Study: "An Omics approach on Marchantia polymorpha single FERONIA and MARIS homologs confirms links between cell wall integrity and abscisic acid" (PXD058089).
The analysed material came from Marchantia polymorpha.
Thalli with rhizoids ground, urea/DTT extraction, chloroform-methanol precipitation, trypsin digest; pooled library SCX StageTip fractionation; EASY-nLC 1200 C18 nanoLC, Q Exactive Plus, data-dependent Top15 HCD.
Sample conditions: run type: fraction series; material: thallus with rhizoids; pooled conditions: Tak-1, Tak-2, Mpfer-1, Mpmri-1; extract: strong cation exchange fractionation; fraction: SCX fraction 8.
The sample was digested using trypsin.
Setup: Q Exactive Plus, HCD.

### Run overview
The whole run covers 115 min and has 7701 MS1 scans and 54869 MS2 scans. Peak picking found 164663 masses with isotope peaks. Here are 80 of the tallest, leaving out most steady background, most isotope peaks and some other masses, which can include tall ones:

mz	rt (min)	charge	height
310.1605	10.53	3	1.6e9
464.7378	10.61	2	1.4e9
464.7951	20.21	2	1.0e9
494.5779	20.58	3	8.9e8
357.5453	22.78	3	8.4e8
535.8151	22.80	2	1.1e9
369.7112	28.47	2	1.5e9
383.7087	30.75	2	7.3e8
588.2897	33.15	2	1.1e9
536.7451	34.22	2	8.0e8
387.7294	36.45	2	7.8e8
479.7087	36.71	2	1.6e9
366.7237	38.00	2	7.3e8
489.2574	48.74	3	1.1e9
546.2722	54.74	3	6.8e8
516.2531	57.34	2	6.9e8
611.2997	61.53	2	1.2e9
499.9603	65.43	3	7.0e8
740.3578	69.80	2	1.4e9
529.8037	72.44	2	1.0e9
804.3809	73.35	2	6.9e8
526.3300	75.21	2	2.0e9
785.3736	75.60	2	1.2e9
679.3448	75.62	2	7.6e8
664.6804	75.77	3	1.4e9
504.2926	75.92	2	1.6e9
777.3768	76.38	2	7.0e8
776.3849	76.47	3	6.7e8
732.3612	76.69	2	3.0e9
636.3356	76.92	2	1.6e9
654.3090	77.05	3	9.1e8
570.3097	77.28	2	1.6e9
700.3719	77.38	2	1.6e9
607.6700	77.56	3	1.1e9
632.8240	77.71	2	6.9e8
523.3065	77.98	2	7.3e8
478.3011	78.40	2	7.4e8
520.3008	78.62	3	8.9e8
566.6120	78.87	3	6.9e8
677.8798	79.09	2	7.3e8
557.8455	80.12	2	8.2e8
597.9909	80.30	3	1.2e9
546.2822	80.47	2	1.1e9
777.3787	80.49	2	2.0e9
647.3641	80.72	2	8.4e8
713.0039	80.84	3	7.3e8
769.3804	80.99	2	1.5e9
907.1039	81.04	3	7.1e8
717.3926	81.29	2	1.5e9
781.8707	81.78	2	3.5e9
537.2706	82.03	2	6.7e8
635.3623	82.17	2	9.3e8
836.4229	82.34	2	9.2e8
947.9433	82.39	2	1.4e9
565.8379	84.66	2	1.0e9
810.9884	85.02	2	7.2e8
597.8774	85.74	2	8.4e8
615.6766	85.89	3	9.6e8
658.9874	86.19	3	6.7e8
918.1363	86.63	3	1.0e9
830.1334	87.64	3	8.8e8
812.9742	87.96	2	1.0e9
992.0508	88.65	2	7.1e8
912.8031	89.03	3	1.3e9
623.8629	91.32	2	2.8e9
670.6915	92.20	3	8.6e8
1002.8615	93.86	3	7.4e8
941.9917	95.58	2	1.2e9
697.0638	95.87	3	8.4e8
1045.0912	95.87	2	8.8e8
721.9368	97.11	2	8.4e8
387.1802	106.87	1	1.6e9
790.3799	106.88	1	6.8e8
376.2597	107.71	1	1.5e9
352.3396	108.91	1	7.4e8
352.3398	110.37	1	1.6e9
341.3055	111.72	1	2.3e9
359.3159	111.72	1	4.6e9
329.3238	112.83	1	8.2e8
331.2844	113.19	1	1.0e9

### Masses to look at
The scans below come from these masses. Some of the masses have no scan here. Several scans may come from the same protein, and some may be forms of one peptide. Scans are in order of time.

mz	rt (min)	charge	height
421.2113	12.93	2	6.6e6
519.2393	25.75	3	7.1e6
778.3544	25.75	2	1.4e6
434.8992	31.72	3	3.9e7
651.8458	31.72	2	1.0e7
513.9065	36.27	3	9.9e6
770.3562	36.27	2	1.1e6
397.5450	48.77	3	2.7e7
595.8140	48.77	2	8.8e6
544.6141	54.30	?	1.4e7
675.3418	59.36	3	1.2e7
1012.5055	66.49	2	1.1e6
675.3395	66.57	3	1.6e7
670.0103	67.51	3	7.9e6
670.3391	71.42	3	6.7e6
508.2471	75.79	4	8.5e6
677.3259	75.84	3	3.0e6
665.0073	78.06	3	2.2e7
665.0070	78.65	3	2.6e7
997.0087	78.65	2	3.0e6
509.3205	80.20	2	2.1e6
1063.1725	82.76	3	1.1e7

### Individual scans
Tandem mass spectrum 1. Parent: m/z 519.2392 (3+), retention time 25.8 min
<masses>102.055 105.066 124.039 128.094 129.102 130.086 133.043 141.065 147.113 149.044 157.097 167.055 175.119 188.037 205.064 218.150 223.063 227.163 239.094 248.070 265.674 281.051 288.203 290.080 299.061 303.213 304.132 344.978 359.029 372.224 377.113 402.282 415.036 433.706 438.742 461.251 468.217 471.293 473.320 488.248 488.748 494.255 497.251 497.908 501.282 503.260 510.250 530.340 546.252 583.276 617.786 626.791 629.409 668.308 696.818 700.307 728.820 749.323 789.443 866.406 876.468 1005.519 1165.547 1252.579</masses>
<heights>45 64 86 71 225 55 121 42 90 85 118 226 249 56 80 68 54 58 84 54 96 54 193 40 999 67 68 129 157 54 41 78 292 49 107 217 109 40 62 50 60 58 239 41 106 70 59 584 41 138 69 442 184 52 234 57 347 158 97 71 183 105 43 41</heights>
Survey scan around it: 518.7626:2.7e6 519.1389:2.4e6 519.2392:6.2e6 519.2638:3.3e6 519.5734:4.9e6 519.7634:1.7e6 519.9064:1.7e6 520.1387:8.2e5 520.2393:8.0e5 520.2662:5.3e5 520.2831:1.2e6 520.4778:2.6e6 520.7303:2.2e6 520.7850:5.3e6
Matches: {"VGM[Oxidation]SC[Carbamidomethyl]ESC[Carbamidomethyl]VGAVKR": 0.99}
Annotated peaks: 175.119 [y1 +R], 303.213 [y2 +K], 402.282 [y3 +V], 473.320 [y4 +A], 530.340 [y5 +G], 265.674 [y5(2+)], 629.409 [y6 +V], 789.443 [y7 +C[Carbamidomethyl]], 876.468 [y8 +S], 438.742 [y8(2+)], 1005.519 [y9 +E], 503.260 [y9(2+)], 1165.547 [y10 +C[Carbamidomethyl]], 583.276 [y10(2+)], 1252.579 [y11 +S], 626.791 [y11(2+)], 700.307 [y12(2+) +M[Oxidation]], 728.820 [y13(2+) +G], 157.097 [b2 +VG], 304.132 [b3 +M[Oxidation]], 494.255 [y9-18(2+)], 617.786 [y11-18(2+)], 668.308 [y12-64(2+)], 696.818 [y13-64(2+)], 129.102 [a2], 497.908 [prec-64(3+)], 205.064 [int. GM[Oxidation]], 248.070 [int. SC[Carbamidomethyl]], 290.080 [int. C[Carbamidomethyl]E], 377.113 [int. SC[Carbamidomethyl]E], 102.055 [Imm-E], 133.043 [Imm-C(cam)]

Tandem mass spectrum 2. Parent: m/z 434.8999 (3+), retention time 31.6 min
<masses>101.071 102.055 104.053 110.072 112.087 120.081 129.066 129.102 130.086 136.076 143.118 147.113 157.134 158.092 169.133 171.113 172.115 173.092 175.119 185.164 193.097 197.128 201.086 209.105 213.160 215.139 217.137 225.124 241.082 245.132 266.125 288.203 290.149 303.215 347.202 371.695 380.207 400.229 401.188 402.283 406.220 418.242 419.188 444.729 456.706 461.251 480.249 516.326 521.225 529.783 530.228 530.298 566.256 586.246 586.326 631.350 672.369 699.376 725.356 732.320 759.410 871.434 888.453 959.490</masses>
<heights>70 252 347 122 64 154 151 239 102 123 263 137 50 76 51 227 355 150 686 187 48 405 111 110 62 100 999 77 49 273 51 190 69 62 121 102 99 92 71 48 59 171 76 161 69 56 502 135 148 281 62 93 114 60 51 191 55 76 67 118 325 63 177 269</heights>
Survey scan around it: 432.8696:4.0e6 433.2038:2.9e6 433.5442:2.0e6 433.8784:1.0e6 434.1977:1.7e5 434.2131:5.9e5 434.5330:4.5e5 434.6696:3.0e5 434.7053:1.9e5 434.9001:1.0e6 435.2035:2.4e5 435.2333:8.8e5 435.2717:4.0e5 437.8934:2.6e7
Matches: {"MLVAEQDNVKR": 0.99}
Annotated peaks: 175.119 [y1 +R], 303.215 [y2 +K], 402.283 [y3 +V], 516.326 [y4 +N], 631.350 [y5 +D], 759.410 [y6 +Q], 380.207 [y6(2+)], 888.453 [y7 +E], 444.729 [y7(2+)], 959.490 [y8 +A], 480.249 [y8(2+)], 529.783 [y9(2+) +V], 586.326 [y10(2+) +L], 245.132 [b2 +ML], 158.092 [y1-17], 371.695 [y6-17(2+)], 871.434 [y7-17], 217.137 [a2], 143.118 [int. VA-28], 171.113 [int. VA], 173.092 [int. AE-28], 185.164 [int. LV-28], 201.086 [int. AE], 213.160 [int. LV], 101.071 [Imm-Q], 102.055 [Imm-E], 104.053 [Imm-M], 112.087 [Imm-R-17]

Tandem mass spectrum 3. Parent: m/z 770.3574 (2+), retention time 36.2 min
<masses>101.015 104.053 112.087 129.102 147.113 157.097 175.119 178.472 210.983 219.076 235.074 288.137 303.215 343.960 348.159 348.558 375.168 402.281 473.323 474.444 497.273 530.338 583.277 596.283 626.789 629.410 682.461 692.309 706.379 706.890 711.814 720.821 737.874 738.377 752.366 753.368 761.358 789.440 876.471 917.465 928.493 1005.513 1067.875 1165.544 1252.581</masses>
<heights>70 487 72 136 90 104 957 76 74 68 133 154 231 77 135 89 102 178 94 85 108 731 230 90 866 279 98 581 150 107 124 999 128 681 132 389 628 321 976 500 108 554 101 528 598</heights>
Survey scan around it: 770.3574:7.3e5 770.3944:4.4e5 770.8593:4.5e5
Relative to scan 1, this peptide measures about 16.00 Da lighter. Recurring here: that scan's y6, y7, y8, y9, y10, y10(2+), y11 and y11(2+). Moved by the same mass, divided by the ion's charge: scan 1's b3 to 288.137, y12(2+) to 692.309, y13(2+) to 720.821.
Matches: {"VGMSC[Carbamidomethyl]ESC[Carbamidomethyl]VGAVKR": 0.99}
Annotated peaks: 175.119 [y1 +R], 303.215 [y2 +K], 402.281 [y3 +V], 473.323 [y4 +A], 530.338 [y5 +G], 629.410 [y6 +V], 789.440 [y7 +C[Carbamidomethyl]], 876.471 [y8 +S], 1005.513 [y9 +E], 1165.544 [y10 +C[Carbamidomethyl]], 583.277 [y10(2+)], 1252.581 [y11 +S], 626.789 [y11(2+)], 692.309 [y12(2+) +M], 720.821 [y13(2+) +G], 157.097 [b2 +VG], 288.137 [b3 +M], 375.168 [b4 +S], 711.814 [y13-18(2+)], 129.102 [a2], 761.358 [prec-18(2+)], 104.053 [Imm-M], 112.087 [Imm-R-17]

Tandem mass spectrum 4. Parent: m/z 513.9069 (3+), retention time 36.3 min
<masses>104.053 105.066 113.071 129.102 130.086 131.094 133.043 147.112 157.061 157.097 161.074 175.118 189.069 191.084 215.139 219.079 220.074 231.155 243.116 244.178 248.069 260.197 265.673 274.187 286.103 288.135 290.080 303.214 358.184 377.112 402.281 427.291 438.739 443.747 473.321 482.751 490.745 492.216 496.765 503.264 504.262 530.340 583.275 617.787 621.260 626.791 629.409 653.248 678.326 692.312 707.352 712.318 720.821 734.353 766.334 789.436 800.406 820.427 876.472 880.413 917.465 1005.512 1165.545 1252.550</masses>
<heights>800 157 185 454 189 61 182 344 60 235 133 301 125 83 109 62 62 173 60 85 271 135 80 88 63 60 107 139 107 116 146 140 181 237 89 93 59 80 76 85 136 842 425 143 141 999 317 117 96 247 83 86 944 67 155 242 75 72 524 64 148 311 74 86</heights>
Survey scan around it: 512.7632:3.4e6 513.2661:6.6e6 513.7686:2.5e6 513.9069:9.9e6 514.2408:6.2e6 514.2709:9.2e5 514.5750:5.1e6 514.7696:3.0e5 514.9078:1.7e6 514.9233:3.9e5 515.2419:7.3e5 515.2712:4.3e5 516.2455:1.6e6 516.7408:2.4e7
The same neutral mass as scan 3, in a different charge state and at about the same time. Shared peaks include scan 3's y7, y8, y9, y10, y10(2+), y11(2+), y12(2+) and y13(2+).
Matches: {"VGMSC[Carbamidomethyl]ESC[Carbamidomethyl]VGAVKR": 0.99}
Annotated peaks: 175.118 [y1 +R], 303.214 [y2 +K], 402.281 [y3 +V], 473.321 [y4 +A], 530.340 [y5 +G], 265.673 [y5(2+)], 629.409 [y6 +V], 789.436 [y7 +C[Carbamidomethyl]], 876.472 [y8 +S], 438.739 [y8(2+)], 1005.512 [y9 +E], 503.264 [y9(2+)], 1165.545 [y10 +C[Carbamidomethyl]], 583.275 [y10(2+)], 626.791 [y11(2+) +S], 692.312 [y12(2+) +M], 720.821 [y13(2+) +G], 157.097 [b2 +VG], 288.135 [b3 +M], 617.787 [y11-18(2+)], 129.102 [a2], 161.074 [int. GM-28], 189.069 [int. GM], 191.084 [int. MS-28], 219.079 [int. MS], 220.074 [int. SC[Carbamidomethyl]-28], 248.069 [int. SC[Carbamidomethyl]], 290.080 [int. C[Carbamidomethyl]E], 377.112 [int. SC[Carbamidomethyl]E], 104.053 [Imm-M], 133.043 [Imm-C(cam)]

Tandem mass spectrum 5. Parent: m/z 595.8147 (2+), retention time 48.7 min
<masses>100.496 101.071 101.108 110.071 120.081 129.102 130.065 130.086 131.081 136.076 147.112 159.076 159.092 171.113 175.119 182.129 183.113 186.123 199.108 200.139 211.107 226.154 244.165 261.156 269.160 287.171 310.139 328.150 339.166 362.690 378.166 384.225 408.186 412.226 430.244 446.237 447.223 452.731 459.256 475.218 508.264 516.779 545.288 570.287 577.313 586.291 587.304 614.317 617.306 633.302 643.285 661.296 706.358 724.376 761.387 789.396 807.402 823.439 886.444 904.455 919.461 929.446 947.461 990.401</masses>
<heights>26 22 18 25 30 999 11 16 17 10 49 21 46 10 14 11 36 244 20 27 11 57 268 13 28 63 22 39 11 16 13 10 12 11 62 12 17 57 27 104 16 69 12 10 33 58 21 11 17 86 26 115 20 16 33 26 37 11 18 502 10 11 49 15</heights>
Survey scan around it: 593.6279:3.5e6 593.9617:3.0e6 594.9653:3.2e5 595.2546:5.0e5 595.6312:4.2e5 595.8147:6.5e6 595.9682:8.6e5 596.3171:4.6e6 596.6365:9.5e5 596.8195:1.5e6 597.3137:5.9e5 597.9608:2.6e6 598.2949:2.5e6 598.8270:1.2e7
Matches: {"TGKPTEFWPK": 0.99}
Annotated peaks: 147.112 [y1 +K], 244.165 [y2 +P], 430.244 [y3 +W], 577.313 [y4 +F], 706.358 [y5 +E], 807.402 [y6 +T], 904.455 [y7 +P], 452.731 [y7(2+)], 516.779 [y8(2+) +K], 545.288 [y9(2+) +G], 159.076 [b2 +TG], 287.171 [b3 +K], 384.225 [b4 +P], 614.317 [b6 +TE], 761.387 [b7 +F], 947.461 [b8 +W], 129.102 [y1-18], 130.086 [y1-17], 226.154 [y2-18], 789.396 [y6-18], 886.444 [y7-18], 508.264 [y8-17(2+)], 269.160 [b3-18], 929.446 [b8-18], 131.081 [a2], 919.461 [a8], 587.304 [prec-17(2+)], 171.113 [int. PT-28], 186.123 [int. GK], 199.108 [int. PT], 310.139 [int. PTE-18], 328.150 [int. PTE], 378.166 [int. TEF], 475.218 [int. PTEF], 661.296 [int. PTEFW], 101.108 [Imm-K], 120.081 [Imm-F], 159.092 [Imm-W]

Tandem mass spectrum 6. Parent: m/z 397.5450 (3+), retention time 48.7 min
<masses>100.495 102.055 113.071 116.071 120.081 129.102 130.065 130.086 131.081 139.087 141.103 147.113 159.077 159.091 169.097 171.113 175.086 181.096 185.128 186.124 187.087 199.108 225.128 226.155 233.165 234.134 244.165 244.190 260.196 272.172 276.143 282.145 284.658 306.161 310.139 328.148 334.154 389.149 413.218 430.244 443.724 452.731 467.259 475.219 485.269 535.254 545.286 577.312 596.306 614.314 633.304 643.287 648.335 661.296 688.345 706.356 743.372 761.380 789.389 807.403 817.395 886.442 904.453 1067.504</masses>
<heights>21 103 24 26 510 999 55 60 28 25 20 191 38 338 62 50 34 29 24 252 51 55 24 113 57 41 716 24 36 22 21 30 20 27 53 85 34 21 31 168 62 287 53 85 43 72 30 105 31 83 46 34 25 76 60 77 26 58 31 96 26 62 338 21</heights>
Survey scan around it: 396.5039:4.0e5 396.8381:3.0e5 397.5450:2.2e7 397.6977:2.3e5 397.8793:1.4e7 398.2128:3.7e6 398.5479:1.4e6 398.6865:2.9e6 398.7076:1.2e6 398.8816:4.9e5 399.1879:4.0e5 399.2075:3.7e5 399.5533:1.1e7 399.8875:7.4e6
The same neutral mass as scan 5, at another charge and at about the same time. The peaks in common include scan 5's y2, y3, y4, y5, y6, y7, y7(2+) and y9(2+).
Matches: {"TGKPTEFWPK": 0.99}
Annotated peaks: 147.113 [y1 +K], 244.165 [y2 +P], 430.244 [y3 +W], 577.312 [y4 +F], 706.356 [y5 +E], 807.403 [y6 +T], 904.453 [y7 +P], 452.731 [y7(2+)], 545.286 [y9(2+) +GK], 159.077 [b2 +TG], 485.269 [b5 +KPT], 614.314 [b6 +E], 761.380 [b7 +F], 129.102 [y1-18], 130.086 [y1-17], 226.155 [y2-18], 413.218 [y3-17], 688.345 [y5-18], 789.389 [y6-18], 886.442 [y7-18], 443.724 [y7-18(2+)], 467.259 [b5-18], 234.134 [b5-18(2+)], 596.306 [b6-18], 743.372 [b7-18], 131.081 [a2], 171.113 [int. PT-28], 181.096 [int. PT-18], 186.124 [int. GK], 199.108 [int. PT], 306.161 [int. FW-28], 310.139 [int. PTE-18], 328.148 [int. PTE], 334.154 [int. FW], 475.219 [int. PTEF], 661.296 [int. PTEFW], 102.055 [Imm-E], 120.081 [Imm-F], 159.091 [Imm-W]

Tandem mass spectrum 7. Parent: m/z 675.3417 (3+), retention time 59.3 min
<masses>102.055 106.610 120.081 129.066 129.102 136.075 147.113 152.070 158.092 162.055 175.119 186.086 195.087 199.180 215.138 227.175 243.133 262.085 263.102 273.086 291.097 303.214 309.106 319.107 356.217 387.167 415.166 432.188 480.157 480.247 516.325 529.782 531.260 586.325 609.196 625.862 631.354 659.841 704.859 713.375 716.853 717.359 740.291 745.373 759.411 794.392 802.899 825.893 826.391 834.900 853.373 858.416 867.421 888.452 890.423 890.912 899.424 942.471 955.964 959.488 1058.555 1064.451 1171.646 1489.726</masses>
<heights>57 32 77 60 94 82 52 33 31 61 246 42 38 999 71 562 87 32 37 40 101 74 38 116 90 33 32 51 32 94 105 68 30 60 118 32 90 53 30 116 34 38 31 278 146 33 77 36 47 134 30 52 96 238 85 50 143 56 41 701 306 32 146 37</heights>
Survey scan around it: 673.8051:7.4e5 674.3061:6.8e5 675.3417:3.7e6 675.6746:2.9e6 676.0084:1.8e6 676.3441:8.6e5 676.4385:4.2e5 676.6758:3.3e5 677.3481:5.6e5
Against scan 2, this peptide measures about 721.33 Da heavier. Recurring here: that scan's y4, y5, y6, y7, y8, y8(2+), y9(2+) and y10(2+).
Matches: {"LLEYGNM[Dioxidation]LVAEQDNVKR": 0.80}
Annotated peaks: 175.119 [y1 +R], 303.214 [y2 +K], 516.325 [y4 +NV], 631.354 [y5 +D], 759.411 [y6 +Q], 888.452 [y7 +E], 959.488 [y8 +A], 480.247 [y8(2+)], 1058.555 [y9 +V], 529.782 [y9(2+)], 1171.646 [y10 +L], 586.325 [y10(2+)], 834.900 [y14(2+)], 899.424 [y15(2+) +E], 955.964 [y16(2+) +L], 227.175 [b2 +LL], 356.217 [b3 +E], 853.373 [b7], 158.092 [y1-17], 825.893 [y14-18(2+)], 826.391 [y14-17(2+)], 890.423 [y15-18(2+)], 890.912 [y15-17(2+)], 199.180 [a2], 215.138 [int. LE-28], 243.133 [int. LE], 102.055 [Imm-E], 136.075 [Imm-Y]

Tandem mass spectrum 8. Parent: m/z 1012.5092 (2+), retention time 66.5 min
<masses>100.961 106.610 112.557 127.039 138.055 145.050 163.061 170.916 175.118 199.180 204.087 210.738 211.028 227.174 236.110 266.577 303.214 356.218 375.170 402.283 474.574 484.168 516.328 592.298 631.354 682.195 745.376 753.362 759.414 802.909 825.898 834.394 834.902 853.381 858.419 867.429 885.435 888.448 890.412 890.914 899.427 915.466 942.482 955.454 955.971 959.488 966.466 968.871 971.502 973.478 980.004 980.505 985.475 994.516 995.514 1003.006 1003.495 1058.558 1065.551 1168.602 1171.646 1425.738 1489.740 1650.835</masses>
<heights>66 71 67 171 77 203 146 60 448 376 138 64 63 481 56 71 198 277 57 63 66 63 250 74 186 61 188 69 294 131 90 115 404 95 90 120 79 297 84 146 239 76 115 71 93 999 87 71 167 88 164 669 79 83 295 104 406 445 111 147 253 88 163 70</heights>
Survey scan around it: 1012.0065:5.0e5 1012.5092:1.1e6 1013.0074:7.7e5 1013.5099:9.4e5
Compared with scan 2, this peptide measures about 721.33 Da heavier. Shared peaks include that scan's y1, y2, y3, y4, y5, y6, y7 and y8. Moved by the same mass: scan 2's b2 to 966.466 (b8 here).
Matches: {"LLEYGNM[Dioxidation]LVAEQDNVKR": 0.90}
Annotated peaks: 175.118 [y1 +R], 303.214 [y2 +K], 402.283 [y3 +V], 516.328 [y4 +N], 631.354 [y5 +D], 759.414 [y6 +Q], 888.448 [y7 +E], 959.488 [y8 +A], 1058.558 [y9 +V], 1171.646 [y10 +L], 753.362 [y13(2+) +GNM[Dioxidation]], 834.902 [y14(2+) +Y], 899.427 [y15(2+) +E], 955.971 [y16(2+) +L], 227.174 [b2 +LL], 356.218 [b3 +E], 853.381 [b7], 966.466 [b8 +L], 942.482 [y8-17], 825.898 [y14-18(2+)], 890.412 [y15-18(2+)], 890.914 [y15-17(2+)], 199.180 [a2], 1003.495 [prec-18(2+)]

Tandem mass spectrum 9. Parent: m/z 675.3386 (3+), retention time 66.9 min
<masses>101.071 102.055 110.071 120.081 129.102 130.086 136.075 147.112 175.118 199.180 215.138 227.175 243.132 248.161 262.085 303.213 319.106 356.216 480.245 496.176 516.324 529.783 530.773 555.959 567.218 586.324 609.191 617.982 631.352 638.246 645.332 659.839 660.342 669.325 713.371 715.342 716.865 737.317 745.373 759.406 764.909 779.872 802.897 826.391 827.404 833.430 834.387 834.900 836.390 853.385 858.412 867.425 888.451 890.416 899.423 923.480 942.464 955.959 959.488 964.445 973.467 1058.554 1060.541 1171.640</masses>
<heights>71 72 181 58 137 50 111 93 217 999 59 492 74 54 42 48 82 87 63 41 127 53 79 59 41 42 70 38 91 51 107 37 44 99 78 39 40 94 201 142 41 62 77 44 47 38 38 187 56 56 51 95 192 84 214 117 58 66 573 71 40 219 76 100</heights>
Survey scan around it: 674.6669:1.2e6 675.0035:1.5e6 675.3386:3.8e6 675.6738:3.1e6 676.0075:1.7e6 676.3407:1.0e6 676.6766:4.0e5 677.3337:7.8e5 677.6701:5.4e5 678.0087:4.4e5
Same neutral mass as scan 8, at another charge and at about the same time. Recurring here: scan 8's y6, y7, y8, y9, y10, y14(2+), y15(2+) and y16(2+).
Matches: {"LLEYGNM[Dioxidation]LVAEQDNVKR": 0.85}
Annotated peaks: 175.118 [y1 +R], 303.213 [y2 +K], 516.324 [y4 +NV], 631.352 [y5 +D], 759.406 [y6 +Q], 888.451 [y7 +E], 959.488 [y8 +A], 480.245 [y8(2+)], 1058.554 [y9 +V], 529.783 [y9(2+)], 1171.640 [y10 +L], 586.324 [y10(2+)], 834.900 [y14(2+)], 899.423 [y15(2+) +E], 955.959 [y16(2+) +L], 227.175 [b2 +LL], 356.216 [b3 +E], 942.464 [y8-17], 826.391 [y14-17(2+)], 890.416 [y15-18(2+)], 199.180 [a2], 215.138 [int. LE-28], 243.132 [int. LE], 101.071 [Imm-Q], 102.055 [Imm-E], 136.075 [Imm-Y]

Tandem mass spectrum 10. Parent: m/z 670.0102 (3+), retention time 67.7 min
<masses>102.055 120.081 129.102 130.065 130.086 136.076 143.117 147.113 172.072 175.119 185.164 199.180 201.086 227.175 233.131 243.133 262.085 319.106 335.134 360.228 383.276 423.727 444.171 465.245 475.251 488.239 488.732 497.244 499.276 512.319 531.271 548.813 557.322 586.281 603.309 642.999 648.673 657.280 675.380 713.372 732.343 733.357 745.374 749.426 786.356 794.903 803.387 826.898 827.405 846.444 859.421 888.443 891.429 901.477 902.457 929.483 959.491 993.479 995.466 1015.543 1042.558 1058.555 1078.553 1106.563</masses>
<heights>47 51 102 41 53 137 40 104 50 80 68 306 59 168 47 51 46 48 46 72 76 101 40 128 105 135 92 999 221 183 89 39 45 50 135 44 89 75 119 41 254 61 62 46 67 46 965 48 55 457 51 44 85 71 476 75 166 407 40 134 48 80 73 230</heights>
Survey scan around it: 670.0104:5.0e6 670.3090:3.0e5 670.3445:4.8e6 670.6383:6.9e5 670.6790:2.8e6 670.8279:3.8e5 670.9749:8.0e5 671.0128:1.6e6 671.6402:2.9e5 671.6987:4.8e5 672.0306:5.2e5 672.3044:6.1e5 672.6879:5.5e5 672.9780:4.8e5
Relative to scan 9, this peptide measures about 15.99 Da lighter. Shared peaks include scan 9's b2, y1, y7, y8 and y9. Moved by the same mass, divided by the ion's charge: that scan's y14(2+) to 826.898, y15(2+) to 891.429.
Matches: {"LLEYGNM[Oxidation]LVAEQDNVKR": 0.90}
Annotated peaks: 175.119 [y1 +R], 888.443 [y7], 959.491 [y8 +A], 1058.555 [y9 +V], 745.374 [y13(2+)], 826.898 [y14(2+) +Y], 891.429 [y15(2+) +E], 227.175 [b2 +LL], 713.372 [y13-64(2+)], 794.903 [y14-64(2+)], 859.421 [y15-64(2+)], 199.180 [a2], 648.673 [prec-64(3+)], 102.055 [Imm-E], 136.076 [Imm-Y], 827.405 [y14(2+) isotope]

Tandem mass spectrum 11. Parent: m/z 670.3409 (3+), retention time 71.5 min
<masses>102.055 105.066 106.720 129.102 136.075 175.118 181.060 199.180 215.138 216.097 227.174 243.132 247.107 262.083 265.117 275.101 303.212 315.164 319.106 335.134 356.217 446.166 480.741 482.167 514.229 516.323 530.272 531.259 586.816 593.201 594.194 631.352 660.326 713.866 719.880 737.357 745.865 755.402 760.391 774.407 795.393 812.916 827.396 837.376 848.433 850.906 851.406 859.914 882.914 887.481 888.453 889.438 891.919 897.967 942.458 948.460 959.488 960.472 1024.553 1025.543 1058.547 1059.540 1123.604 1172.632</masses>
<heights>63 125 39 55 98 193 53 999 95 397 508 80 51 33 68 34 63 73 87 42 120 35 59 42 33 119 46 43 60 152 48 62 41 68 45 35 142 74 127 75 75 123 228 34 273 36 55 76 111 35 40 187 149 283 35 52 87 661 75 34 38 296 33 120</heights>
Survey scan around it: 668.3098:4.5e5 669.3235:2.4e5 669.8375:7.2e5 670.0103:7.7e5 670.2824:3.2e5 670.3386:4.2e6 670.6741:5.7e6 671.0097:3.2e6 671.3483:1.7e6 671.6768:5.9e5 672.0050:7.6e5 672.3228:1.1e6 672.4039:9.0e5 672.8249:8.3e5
Relative to scan 10, this peptide measures about 0.99 Da heavier. Shared peaks include scan 10's b2 and y1. Shifted by that mass, divided by the ion's charge: that scan's y7 to 889.438, y8 to 960.472, y9 to 1059.540, y13(2+) to 745.865, y14(2+) to 827.396.
Matches: {"LLEYGNM[Oxidation]LVAEQ[Deamidated]DNVKR": 0.99}
Annotated peaks: 175.118 [y1 +R], 303.212 [y2 +K], 516.323 [y4 +NV], 631.352 [y5 +D], 760.391 [y6 +Q[Deamidated]], 889.438 [y7 +E], 960.472 [y8 +A], 480.741 [y8(2+)], 1059.540 [y9 +V], 530.272 [y9(2+)], 1172.632 [y10 +L], 586.816 [y10(2+)], 660.326 [y11(2+) +M[Oxidation]], 745.865 [y13(2+) +GN], 827.396 [y14(2+) +Y], 891.919 [y15(2+) +E], 948.460 [y16(2+) +L], 227.174 [b2 +LL], 356.217 [b3 +E], 837.376 [b7], 942.458 [y8-18], 713.866 [y13-64(2+)], 737.357 [y13-17(2+)], 795.393 [y14-64(2+)], 859.914 [y15-64(2+)], 882.914 [y15-18(2+)], 199.180 [a2], 215.138 [int. LE-28], 243.132 [int. LE], 262.083 [int. NM[Oxidation]], 319.106 [int. GNM[Oxidation]], 335.134 [int. YGN], 482.167 [int. YGNM[Oxidation]], 102.055 [Imm-E], 136.075 [Imm-Y]

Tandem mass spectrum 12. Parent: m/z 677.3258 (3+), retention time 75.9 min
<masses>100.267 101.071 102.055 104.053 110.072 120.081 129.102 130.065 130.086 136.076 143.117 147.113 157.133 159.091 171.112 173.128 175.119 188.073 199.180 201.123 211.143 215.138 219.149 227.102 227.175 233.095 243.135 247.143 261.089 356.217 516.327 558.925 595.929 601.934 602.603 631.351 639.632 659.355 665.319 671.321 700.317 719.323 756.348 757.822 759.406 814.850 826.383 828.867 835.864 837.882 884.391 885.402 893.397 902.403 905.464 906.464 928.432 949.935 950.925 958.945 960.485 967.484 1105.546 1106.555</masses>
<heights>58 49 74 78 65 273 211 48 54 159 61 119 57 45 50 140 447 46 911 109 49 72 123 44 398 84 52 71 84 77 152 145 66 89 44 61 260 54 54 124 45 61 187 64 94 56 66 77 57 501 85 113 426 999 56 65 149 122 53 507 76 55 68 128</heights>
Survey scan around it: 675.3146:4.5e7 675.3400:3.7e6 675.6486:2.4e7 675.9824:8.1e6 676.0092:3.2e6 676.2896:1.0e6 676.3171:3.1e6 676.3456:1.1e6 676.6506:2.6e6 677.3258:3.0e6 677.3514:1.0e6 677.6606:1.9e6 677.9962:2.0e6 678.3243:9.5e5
Against scan 8, the neutral mass is about 5.95 Da heavier. The peaks in common include scan 8's b2, b3, y1, y4, y5 and y6. Shifted by that mass, divided by the ion's charge: that scan's y13(2+) to 756.348, y14(2+) to 837.882, y15(2+) to 902.403, y16(2+) to 958.945.
Matches: {"LLEYGNMLVAEQDNVKR with a calcium ion in place of two protons (+37.947 Da) (unlocalised)": 0.90}
Annotated peaks: 175.119 [y1 +R], 516.327 [y4 +NVK], 631.351 [y5 +D], 759.406 [y6 +Q], 756.348 [y13(2+)], 837.882 [y14(2+) +Y], 558.925 [y14(3+)], 902.403 [y15(2+) +E], 601.934 [y15(3+)], 958.945 [y16(2+) +L], 639.632 [y16(3+)], 227.175 [b2 +LL], 356.217 [b3 +E], 928.432 [b16(2+)], 719.323 [y12-17(2+)], 893.397 [y15-18(2+)], 949.935 [y16-18(2+)], 199.180 [a2], 671.321 [prec-18(3+)], 143.117 [int. VA-28], 171.112 [int. VA], 215.138 [int. LE-28], 243.135 [int. LE], 101.071 [Imm-Q], 102.055 [Imm-E], 104.053 [Imm-M], 136.076 [Imm-Y]

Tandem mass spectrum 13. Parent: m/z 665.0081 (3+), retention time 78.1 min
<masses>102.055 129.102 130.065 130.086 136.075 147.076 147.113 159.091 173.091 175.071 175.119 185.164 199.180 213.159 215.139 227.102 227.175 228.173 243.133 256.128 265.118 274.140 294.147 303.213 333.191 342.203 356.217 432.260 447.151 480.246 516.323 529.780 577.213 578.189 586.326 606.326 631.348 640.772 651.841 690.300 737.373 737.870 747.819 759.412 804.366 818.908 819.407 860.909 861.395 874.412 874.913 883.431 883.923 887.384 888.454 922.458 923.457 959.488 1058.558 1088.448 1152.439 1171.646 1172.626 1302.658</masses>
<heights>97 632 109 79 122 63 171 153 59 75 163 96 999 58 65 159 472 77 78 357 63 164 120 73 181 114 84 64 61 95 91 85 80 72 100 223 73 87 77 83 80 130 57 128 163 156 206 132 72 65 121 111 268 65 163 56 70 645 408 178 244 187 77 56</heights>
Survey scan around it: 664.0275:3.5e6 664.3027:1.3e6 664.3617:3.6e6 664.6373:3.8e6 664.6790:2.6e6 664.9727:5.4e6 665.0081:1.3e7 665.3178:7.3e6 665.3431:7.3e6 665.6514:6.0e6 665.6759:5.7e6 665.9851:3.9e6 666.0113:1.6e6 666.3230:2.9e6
Relative to scan 11, this peptide measures about 16.00 Da lighter. The peaks in common include that scan's b2, b3, y1, y2, y4 and y5. Moved by the same mass, divided by the ion's charge: scan 11's y13(2+) to 737.870, y14(2+) to 819.407, y15(2+) to 883.923.
Matches: {"LLEYGN[Deamidated]MLVAEQDNVKR": 0.90, "LLEYGNMLVAEQDNVKR via the M+1 peak": 0.05}
Annotated peaks, assuming the first: 175.119 [y1 +R], 303.213 [y2 +K], 516.323 [y4 +NV], 631.348 [y5 +D], 759.412 [y6 +Q], 888.454 [y7 +E], 959.488 [y8 +A], 480.246 [y8(2+)], 1058.558 [y9 +V], 529.780 [y9(2+)], 1171.646 [y10 +L], 586.326 [y10(2+)], 1302.658 [y11 +M], 651.841 [y11(2+)], 737.870 [y13(2+) +GN[Deamidated]], 819.407 [y14(2+) +Y], 883.923 [y15(2+) +E], 227.175 [b2 +LL], 356.217 [b3 +E], 874.913 [y15-18(2+)], 804.366 [b7-18], 199.180 [a2], 185.164 [int. LV-28], 213.159 [int. LV], 215.139 [int. LE-28], 243.133 [int. LE], 102.055 [Imm-E], 136.075 [Imm-Y]

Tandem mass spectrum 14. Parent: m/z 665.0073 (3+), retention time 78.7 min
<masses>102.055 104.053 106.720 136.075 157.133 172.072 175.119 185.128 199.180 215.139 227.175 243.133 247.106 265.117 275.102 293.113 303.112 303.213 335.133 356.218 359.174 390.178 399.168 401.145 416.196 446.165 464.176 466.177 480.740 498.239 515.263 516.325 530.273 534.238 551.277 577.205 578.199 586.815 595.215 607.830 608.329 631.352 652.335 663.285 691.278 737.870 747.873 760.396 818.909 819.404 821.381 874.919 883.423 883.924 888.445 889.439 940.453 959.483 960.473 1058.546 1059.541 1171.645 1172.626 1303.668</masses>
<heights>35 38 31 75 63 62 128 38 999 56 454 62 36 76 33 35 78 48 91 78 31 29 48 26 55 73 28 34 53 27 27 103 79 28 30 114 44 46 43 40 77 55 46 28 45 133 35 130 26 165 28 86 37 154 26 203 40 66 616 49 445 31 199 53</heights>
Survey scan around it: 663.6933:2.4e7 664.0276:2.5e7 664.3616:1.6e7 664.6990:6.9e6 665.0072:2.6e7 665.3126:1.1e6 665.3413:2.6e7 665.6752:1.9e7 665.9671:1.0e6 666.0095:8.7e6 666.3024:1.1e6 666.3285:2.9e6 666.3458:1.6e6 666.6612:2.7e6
Same precursor as scan 13. A modification may sit on another residue here, which would move the fragments between the two sites. Shared peaks include scan 13's b3, y1, y2, y4, y5, y13(2+), y14(2+) and y15(2+).
Matches: {"LLEYGNMLVAEQ[Deamidated]DNVKR": 0.99}
Annotated peaks: 175.119 [y1 +R], 303.213 [y2 +K], 516.325 [y4 +NV], 631.352 [y5 +D], 760.396 [y6 +Q[Deamidated]], 889.439 [y7 +E], 960.473 [y8 +A], 480.740 [y8(2+)], 1059.541 [y9 +V], 530.273 [y9(2+)], 1172.626 [y10 +L], 586.815 [y10(2+)], 1303.668 [y11 +M], 652.335 [y11(2+)], 737.870 [y13(2+) +GN], 819.404 [y14(2+) +Y], 883.924 [y15(2+) +E], 227.175 [b2 +LL], 356.218 [b3 +E], 821.381 [b7], 874.919 [y15-18(2+)], 199.180 [a2], 172.072 [int. GN], 215.139 [int. LE-28], 243.133 [int. LE], 265.117 [int. EY-28], 275.102 [int. EY-18], 293.113 [int. EY], 303.112 [int. GNM], 335.133 [int. YGN], 359.174 [int. NML], 416.196 [int. GNML], 464.176 [int. EYGN], 466.177 [int. YGNM], 102.055 [Imm-E], 104.053 [Imm-M], 136.075 [Imm-Y]

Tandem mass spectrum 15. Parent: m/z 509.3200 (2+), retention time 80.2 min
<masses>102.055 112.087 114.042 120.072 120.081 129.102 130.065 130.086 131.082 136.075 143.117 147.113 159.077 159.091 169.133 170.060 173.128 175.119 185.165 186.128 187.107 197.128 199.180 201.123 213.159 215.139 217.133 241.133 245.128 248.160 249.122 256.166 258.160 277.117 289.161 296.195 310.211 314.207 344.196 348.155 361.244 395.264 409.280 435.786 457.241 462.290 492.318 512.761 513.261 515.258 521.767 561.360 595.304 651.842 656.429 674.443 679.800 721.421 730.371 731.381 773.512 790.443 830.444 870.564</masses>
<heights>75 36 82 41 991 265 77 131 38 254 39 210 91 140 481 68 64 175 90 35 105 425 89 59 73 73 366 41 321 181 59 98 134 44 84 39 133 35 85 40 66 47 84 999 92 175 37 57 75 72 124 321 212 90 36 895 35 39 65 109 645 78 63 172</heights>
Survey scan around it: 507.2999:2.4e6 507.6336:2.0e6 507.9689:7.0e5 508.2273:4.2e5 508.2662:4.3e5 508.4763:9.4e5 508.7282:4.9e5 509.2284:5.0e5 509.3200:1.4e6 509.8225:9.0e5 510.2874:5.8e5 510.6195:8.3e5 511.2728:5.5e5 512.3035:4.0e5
Matches: {"FPVIVTLTK": 0.99}
Annotated peaks: 147.113 [y1 +K], 248.160 [y2 +T], 361.244 [y3 +L], 462.290 [y4 +T], 561.360 [y5 +V], 674.443 [y6 +I], 773.512 [y7 +V], 870.564 [y8 +P], 435.786 [y8(2+)], 245.128 [b2 +FP], 344.196 [b3 +V], 129.102 [y1-18], 130.086 [y1-17], 656.429 [y6-18], 217.133 [a2], 169.133 [int. PV-28], 173.128 [int. VT-28], 185.165 [int. VI-28], 197.128 [int. PV], 201.123 [int. VT], 213.159 [int. VI], 215.139 [int. TL], 296.195 [int. IVT-18], 310.211 [int. PVI], 314.207 [int. IVT], 409.280 [int. PVIV], 120.081 [Imm-F]

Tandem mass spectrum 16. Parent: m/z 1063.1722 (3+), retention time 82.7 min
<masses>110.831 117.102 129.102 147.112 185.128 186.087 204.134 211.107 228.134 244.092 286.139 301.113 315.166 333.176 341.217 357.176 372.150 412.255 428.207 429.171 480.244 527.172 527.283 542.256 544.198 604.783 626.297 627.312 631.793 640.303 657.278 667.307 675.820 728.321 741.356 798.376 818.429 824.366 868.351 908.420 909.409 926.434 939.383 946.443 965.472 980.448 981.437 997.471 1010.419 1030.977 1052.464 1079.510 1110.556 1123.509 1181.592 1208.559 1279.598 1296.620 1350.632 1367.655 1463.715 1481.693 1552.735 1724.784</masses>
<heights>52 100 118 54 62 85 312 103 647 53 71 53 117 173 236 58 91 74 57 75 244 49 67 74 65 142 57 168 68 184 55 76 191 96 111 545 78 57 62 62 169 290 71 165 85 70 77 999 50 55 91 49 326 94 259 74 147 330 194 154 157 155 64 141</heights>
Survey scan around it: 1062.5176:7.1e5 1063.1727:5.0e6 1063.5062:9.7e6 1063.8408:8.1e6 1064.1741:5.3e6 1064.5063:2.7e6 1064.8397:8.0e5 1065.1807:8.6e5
Matches: {"VQLADKYM[Oxidation]NEAALGDANADAIAQGNFFEGK": 0.99}
Annotated peaks: 147.112 [y1 +K], 204.134 [y2 +G], 333.176 [y3 +E], 480.244 [y4 +F], 627.312 [y5 +F], 741.356 [y6 +N], 798.376 [y7 +G], 926.434 [y8 +Q], 997.471 [y9 +A], 1110.556 [y10 +I], 1181.592 [y11 +A], 1296.620 [y12 +D], 1367.655 [y13 +A], 1481.693 [y14 +N], 1552.735 [y15 +A], 1724.784 [y17 +GD], 228.134 [b2 +VQ], 341.217 [b3 +L], 412.255 [b4 +A], 527.283 [b5 +D], 965.472 [b8 +KYM[Oxidation]], 1079.510 [b9 +N], 1208.559 [b10 +E], 604.783 [b10(2+)], 1279.598 [b11 +A], 640.303 [b11(2+)], 1350.632 [b12 +A], 675.820 [b12(2+)], 1463.715 [b13 +L], 946.443 [b18(2+)], 129.102 [y1-18], 315.166 [y3-18], 908.420 [y8-18], 909.409 [y8-17], 980.448 [y9-17], 211.107 [b2-17], 631.793 [b11-17(2+)], 667.307 [b12-17(2+)], 185.128 [int. LA], 186.087 [int. AN], 244.092 [int. NE], 286.139 [int. LGD], 301.113 [int. DAN], 357.176 [int. ALGD], 372.150 [int. DANA]

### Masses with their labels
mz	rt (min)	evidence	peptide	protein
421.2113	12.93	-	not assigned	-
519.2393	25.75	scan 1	VGM[Oxidation]SC[Carbamidomethyl]ESC[Carbamidomethyl]VGAVKR	HMA domain-containing protein (A0A176W978)
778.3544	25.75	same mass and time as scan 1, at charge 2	VGM[Oxidation]SC[Carbamidomethyl]ESC[Carbamidomethyl]VGAVKR	HMA domain-containing protein (A0A176W978)
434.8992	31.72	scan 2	MLVAEQDNVKR	Ribulose bisphosphate carboxylase/oxygenase activase, chloroplastic (A0A176WIP6)
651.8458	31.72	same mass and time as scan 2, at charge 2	MLVAEQDNVKR	Ribulose bisphosphate carboxylase/oxygenase activase, chloroplastic (A0A176WIP6)
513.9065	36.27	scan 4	VGMSC[Carbamidomethyl]ESC[Carbamidomethyl]VGAVKR	HMA domain-containing protein (A0A176W978)
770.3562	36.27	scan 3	VGMSC[Carbamidomethyl]ESC[Carbamidomethyl]VGAVKR	HMA domain-containing protein (A0A176W978)
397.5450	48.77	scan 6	TGKPTEFWPK	HMA domain-containing protein (A0A176W978)
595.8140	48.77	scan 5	TGKPTEFWPK	HMA domain-containing protein (A0A176W978)
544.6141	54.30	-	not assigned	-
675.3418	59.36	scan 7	LLEYGNM[Dioxidation]LVAEQDNVKR (uncertain)	Ribulose bisphosphate carboxylase/oxygenase activase, chloroplastic (A0A176WIP6), if the peptide is right
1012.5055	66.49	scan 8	LLEYGNM[Dioxidation]LVAEQDNVKR	Ribulose bisphosphate carboxylase/oxygenase activase, chloroplastic (A0A176WIP6)
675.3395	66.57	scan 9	LLEYGNM[Dioxidation]LVAEQDNVKR	Ribulose bisphosphate carboxylase/oxygenase activase, chloroplastic (A0A176WIP6)
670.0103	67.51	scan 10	LLEYGNM[Oxidation]LVAEQDNVKR	Ribulose bisphosphate carboxylase/oxygenase activase, chloroplastic (A0A176WIP6)
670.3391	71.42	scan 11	LLEYGNM[Oxidation]LVAEQ[Deamidated]DNVKR	Ribulose bisphosphate carboxylase/oxygenase activase, chloroplastic (A0A176WIP6)
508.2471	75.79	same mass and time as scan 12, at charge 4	LLEYGNMLVAEQDNVKR, carrying a calcium ion in place of two protons (+37.947 Da) at an undetermined site	Ribulose bisphosphate carboxylase/oxygenase activase, chloroplastic (A0A176WIP6)
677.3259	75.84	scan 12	LLEYGNMLVAEQDNVKR with a calcium ion in place of two protons (+37.947 Da) (unlocalised)	Ribulose bisphosphate carboxylase/oxygenase activase, chloroplastic (A0A176WIP6)
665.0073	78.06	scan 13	LLEYGN[Deamidated]MLVAEQDNVKR	Ribulose bisphosphate carboxylase/oxygenase activase, chloroplastic (A0A176WIP6)
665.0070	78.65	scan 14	LLEYGNMLVAEQ[Deamidated]DNVKR	Ribulose bisphosphate carboxylase/oxygenase activase, chloroplastic (A0A176WIP6)
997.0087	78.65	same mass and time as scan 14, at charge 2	LLEYGNMLVAEQ[Deamidated]DNVKR	Ribulose bisphosphate carboxylase/oxygenase activase, chloroplastic (A0A176WIP6)
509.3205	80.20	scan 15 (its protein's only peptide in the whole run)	FPVIVTLTK	Ribosomal RNA-processing protein 42 (A0A176VSV4) (rests on one peptide)
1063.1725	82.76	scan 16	VQLADKYM[Oxidation]NEAALGDANADAIAQGNFFEGK	Ribulose bisphosphate carboxylase/oxygenase activase, chloroplastic (A0A176WIP6)

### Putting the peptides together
- Scans 1, 3, 4, 5 and 6: 2 peptides of HMA domain-containing protein (AXG93_509s1120, A0A176W978). These scans cover residues 78-91 and 129-138 of its 139 residues.
- Scans 2, 8, 9, 10, 11, 12, 13, 14 and 16: 3 peptides of Ribulose bisphosphate carboxylase/oxygenase activase, chloroplastic (AXG93_3242s1460, A0A176WIP6). These scans cover residues 394-440 of its 479 residues. Scan 7 may belong here too.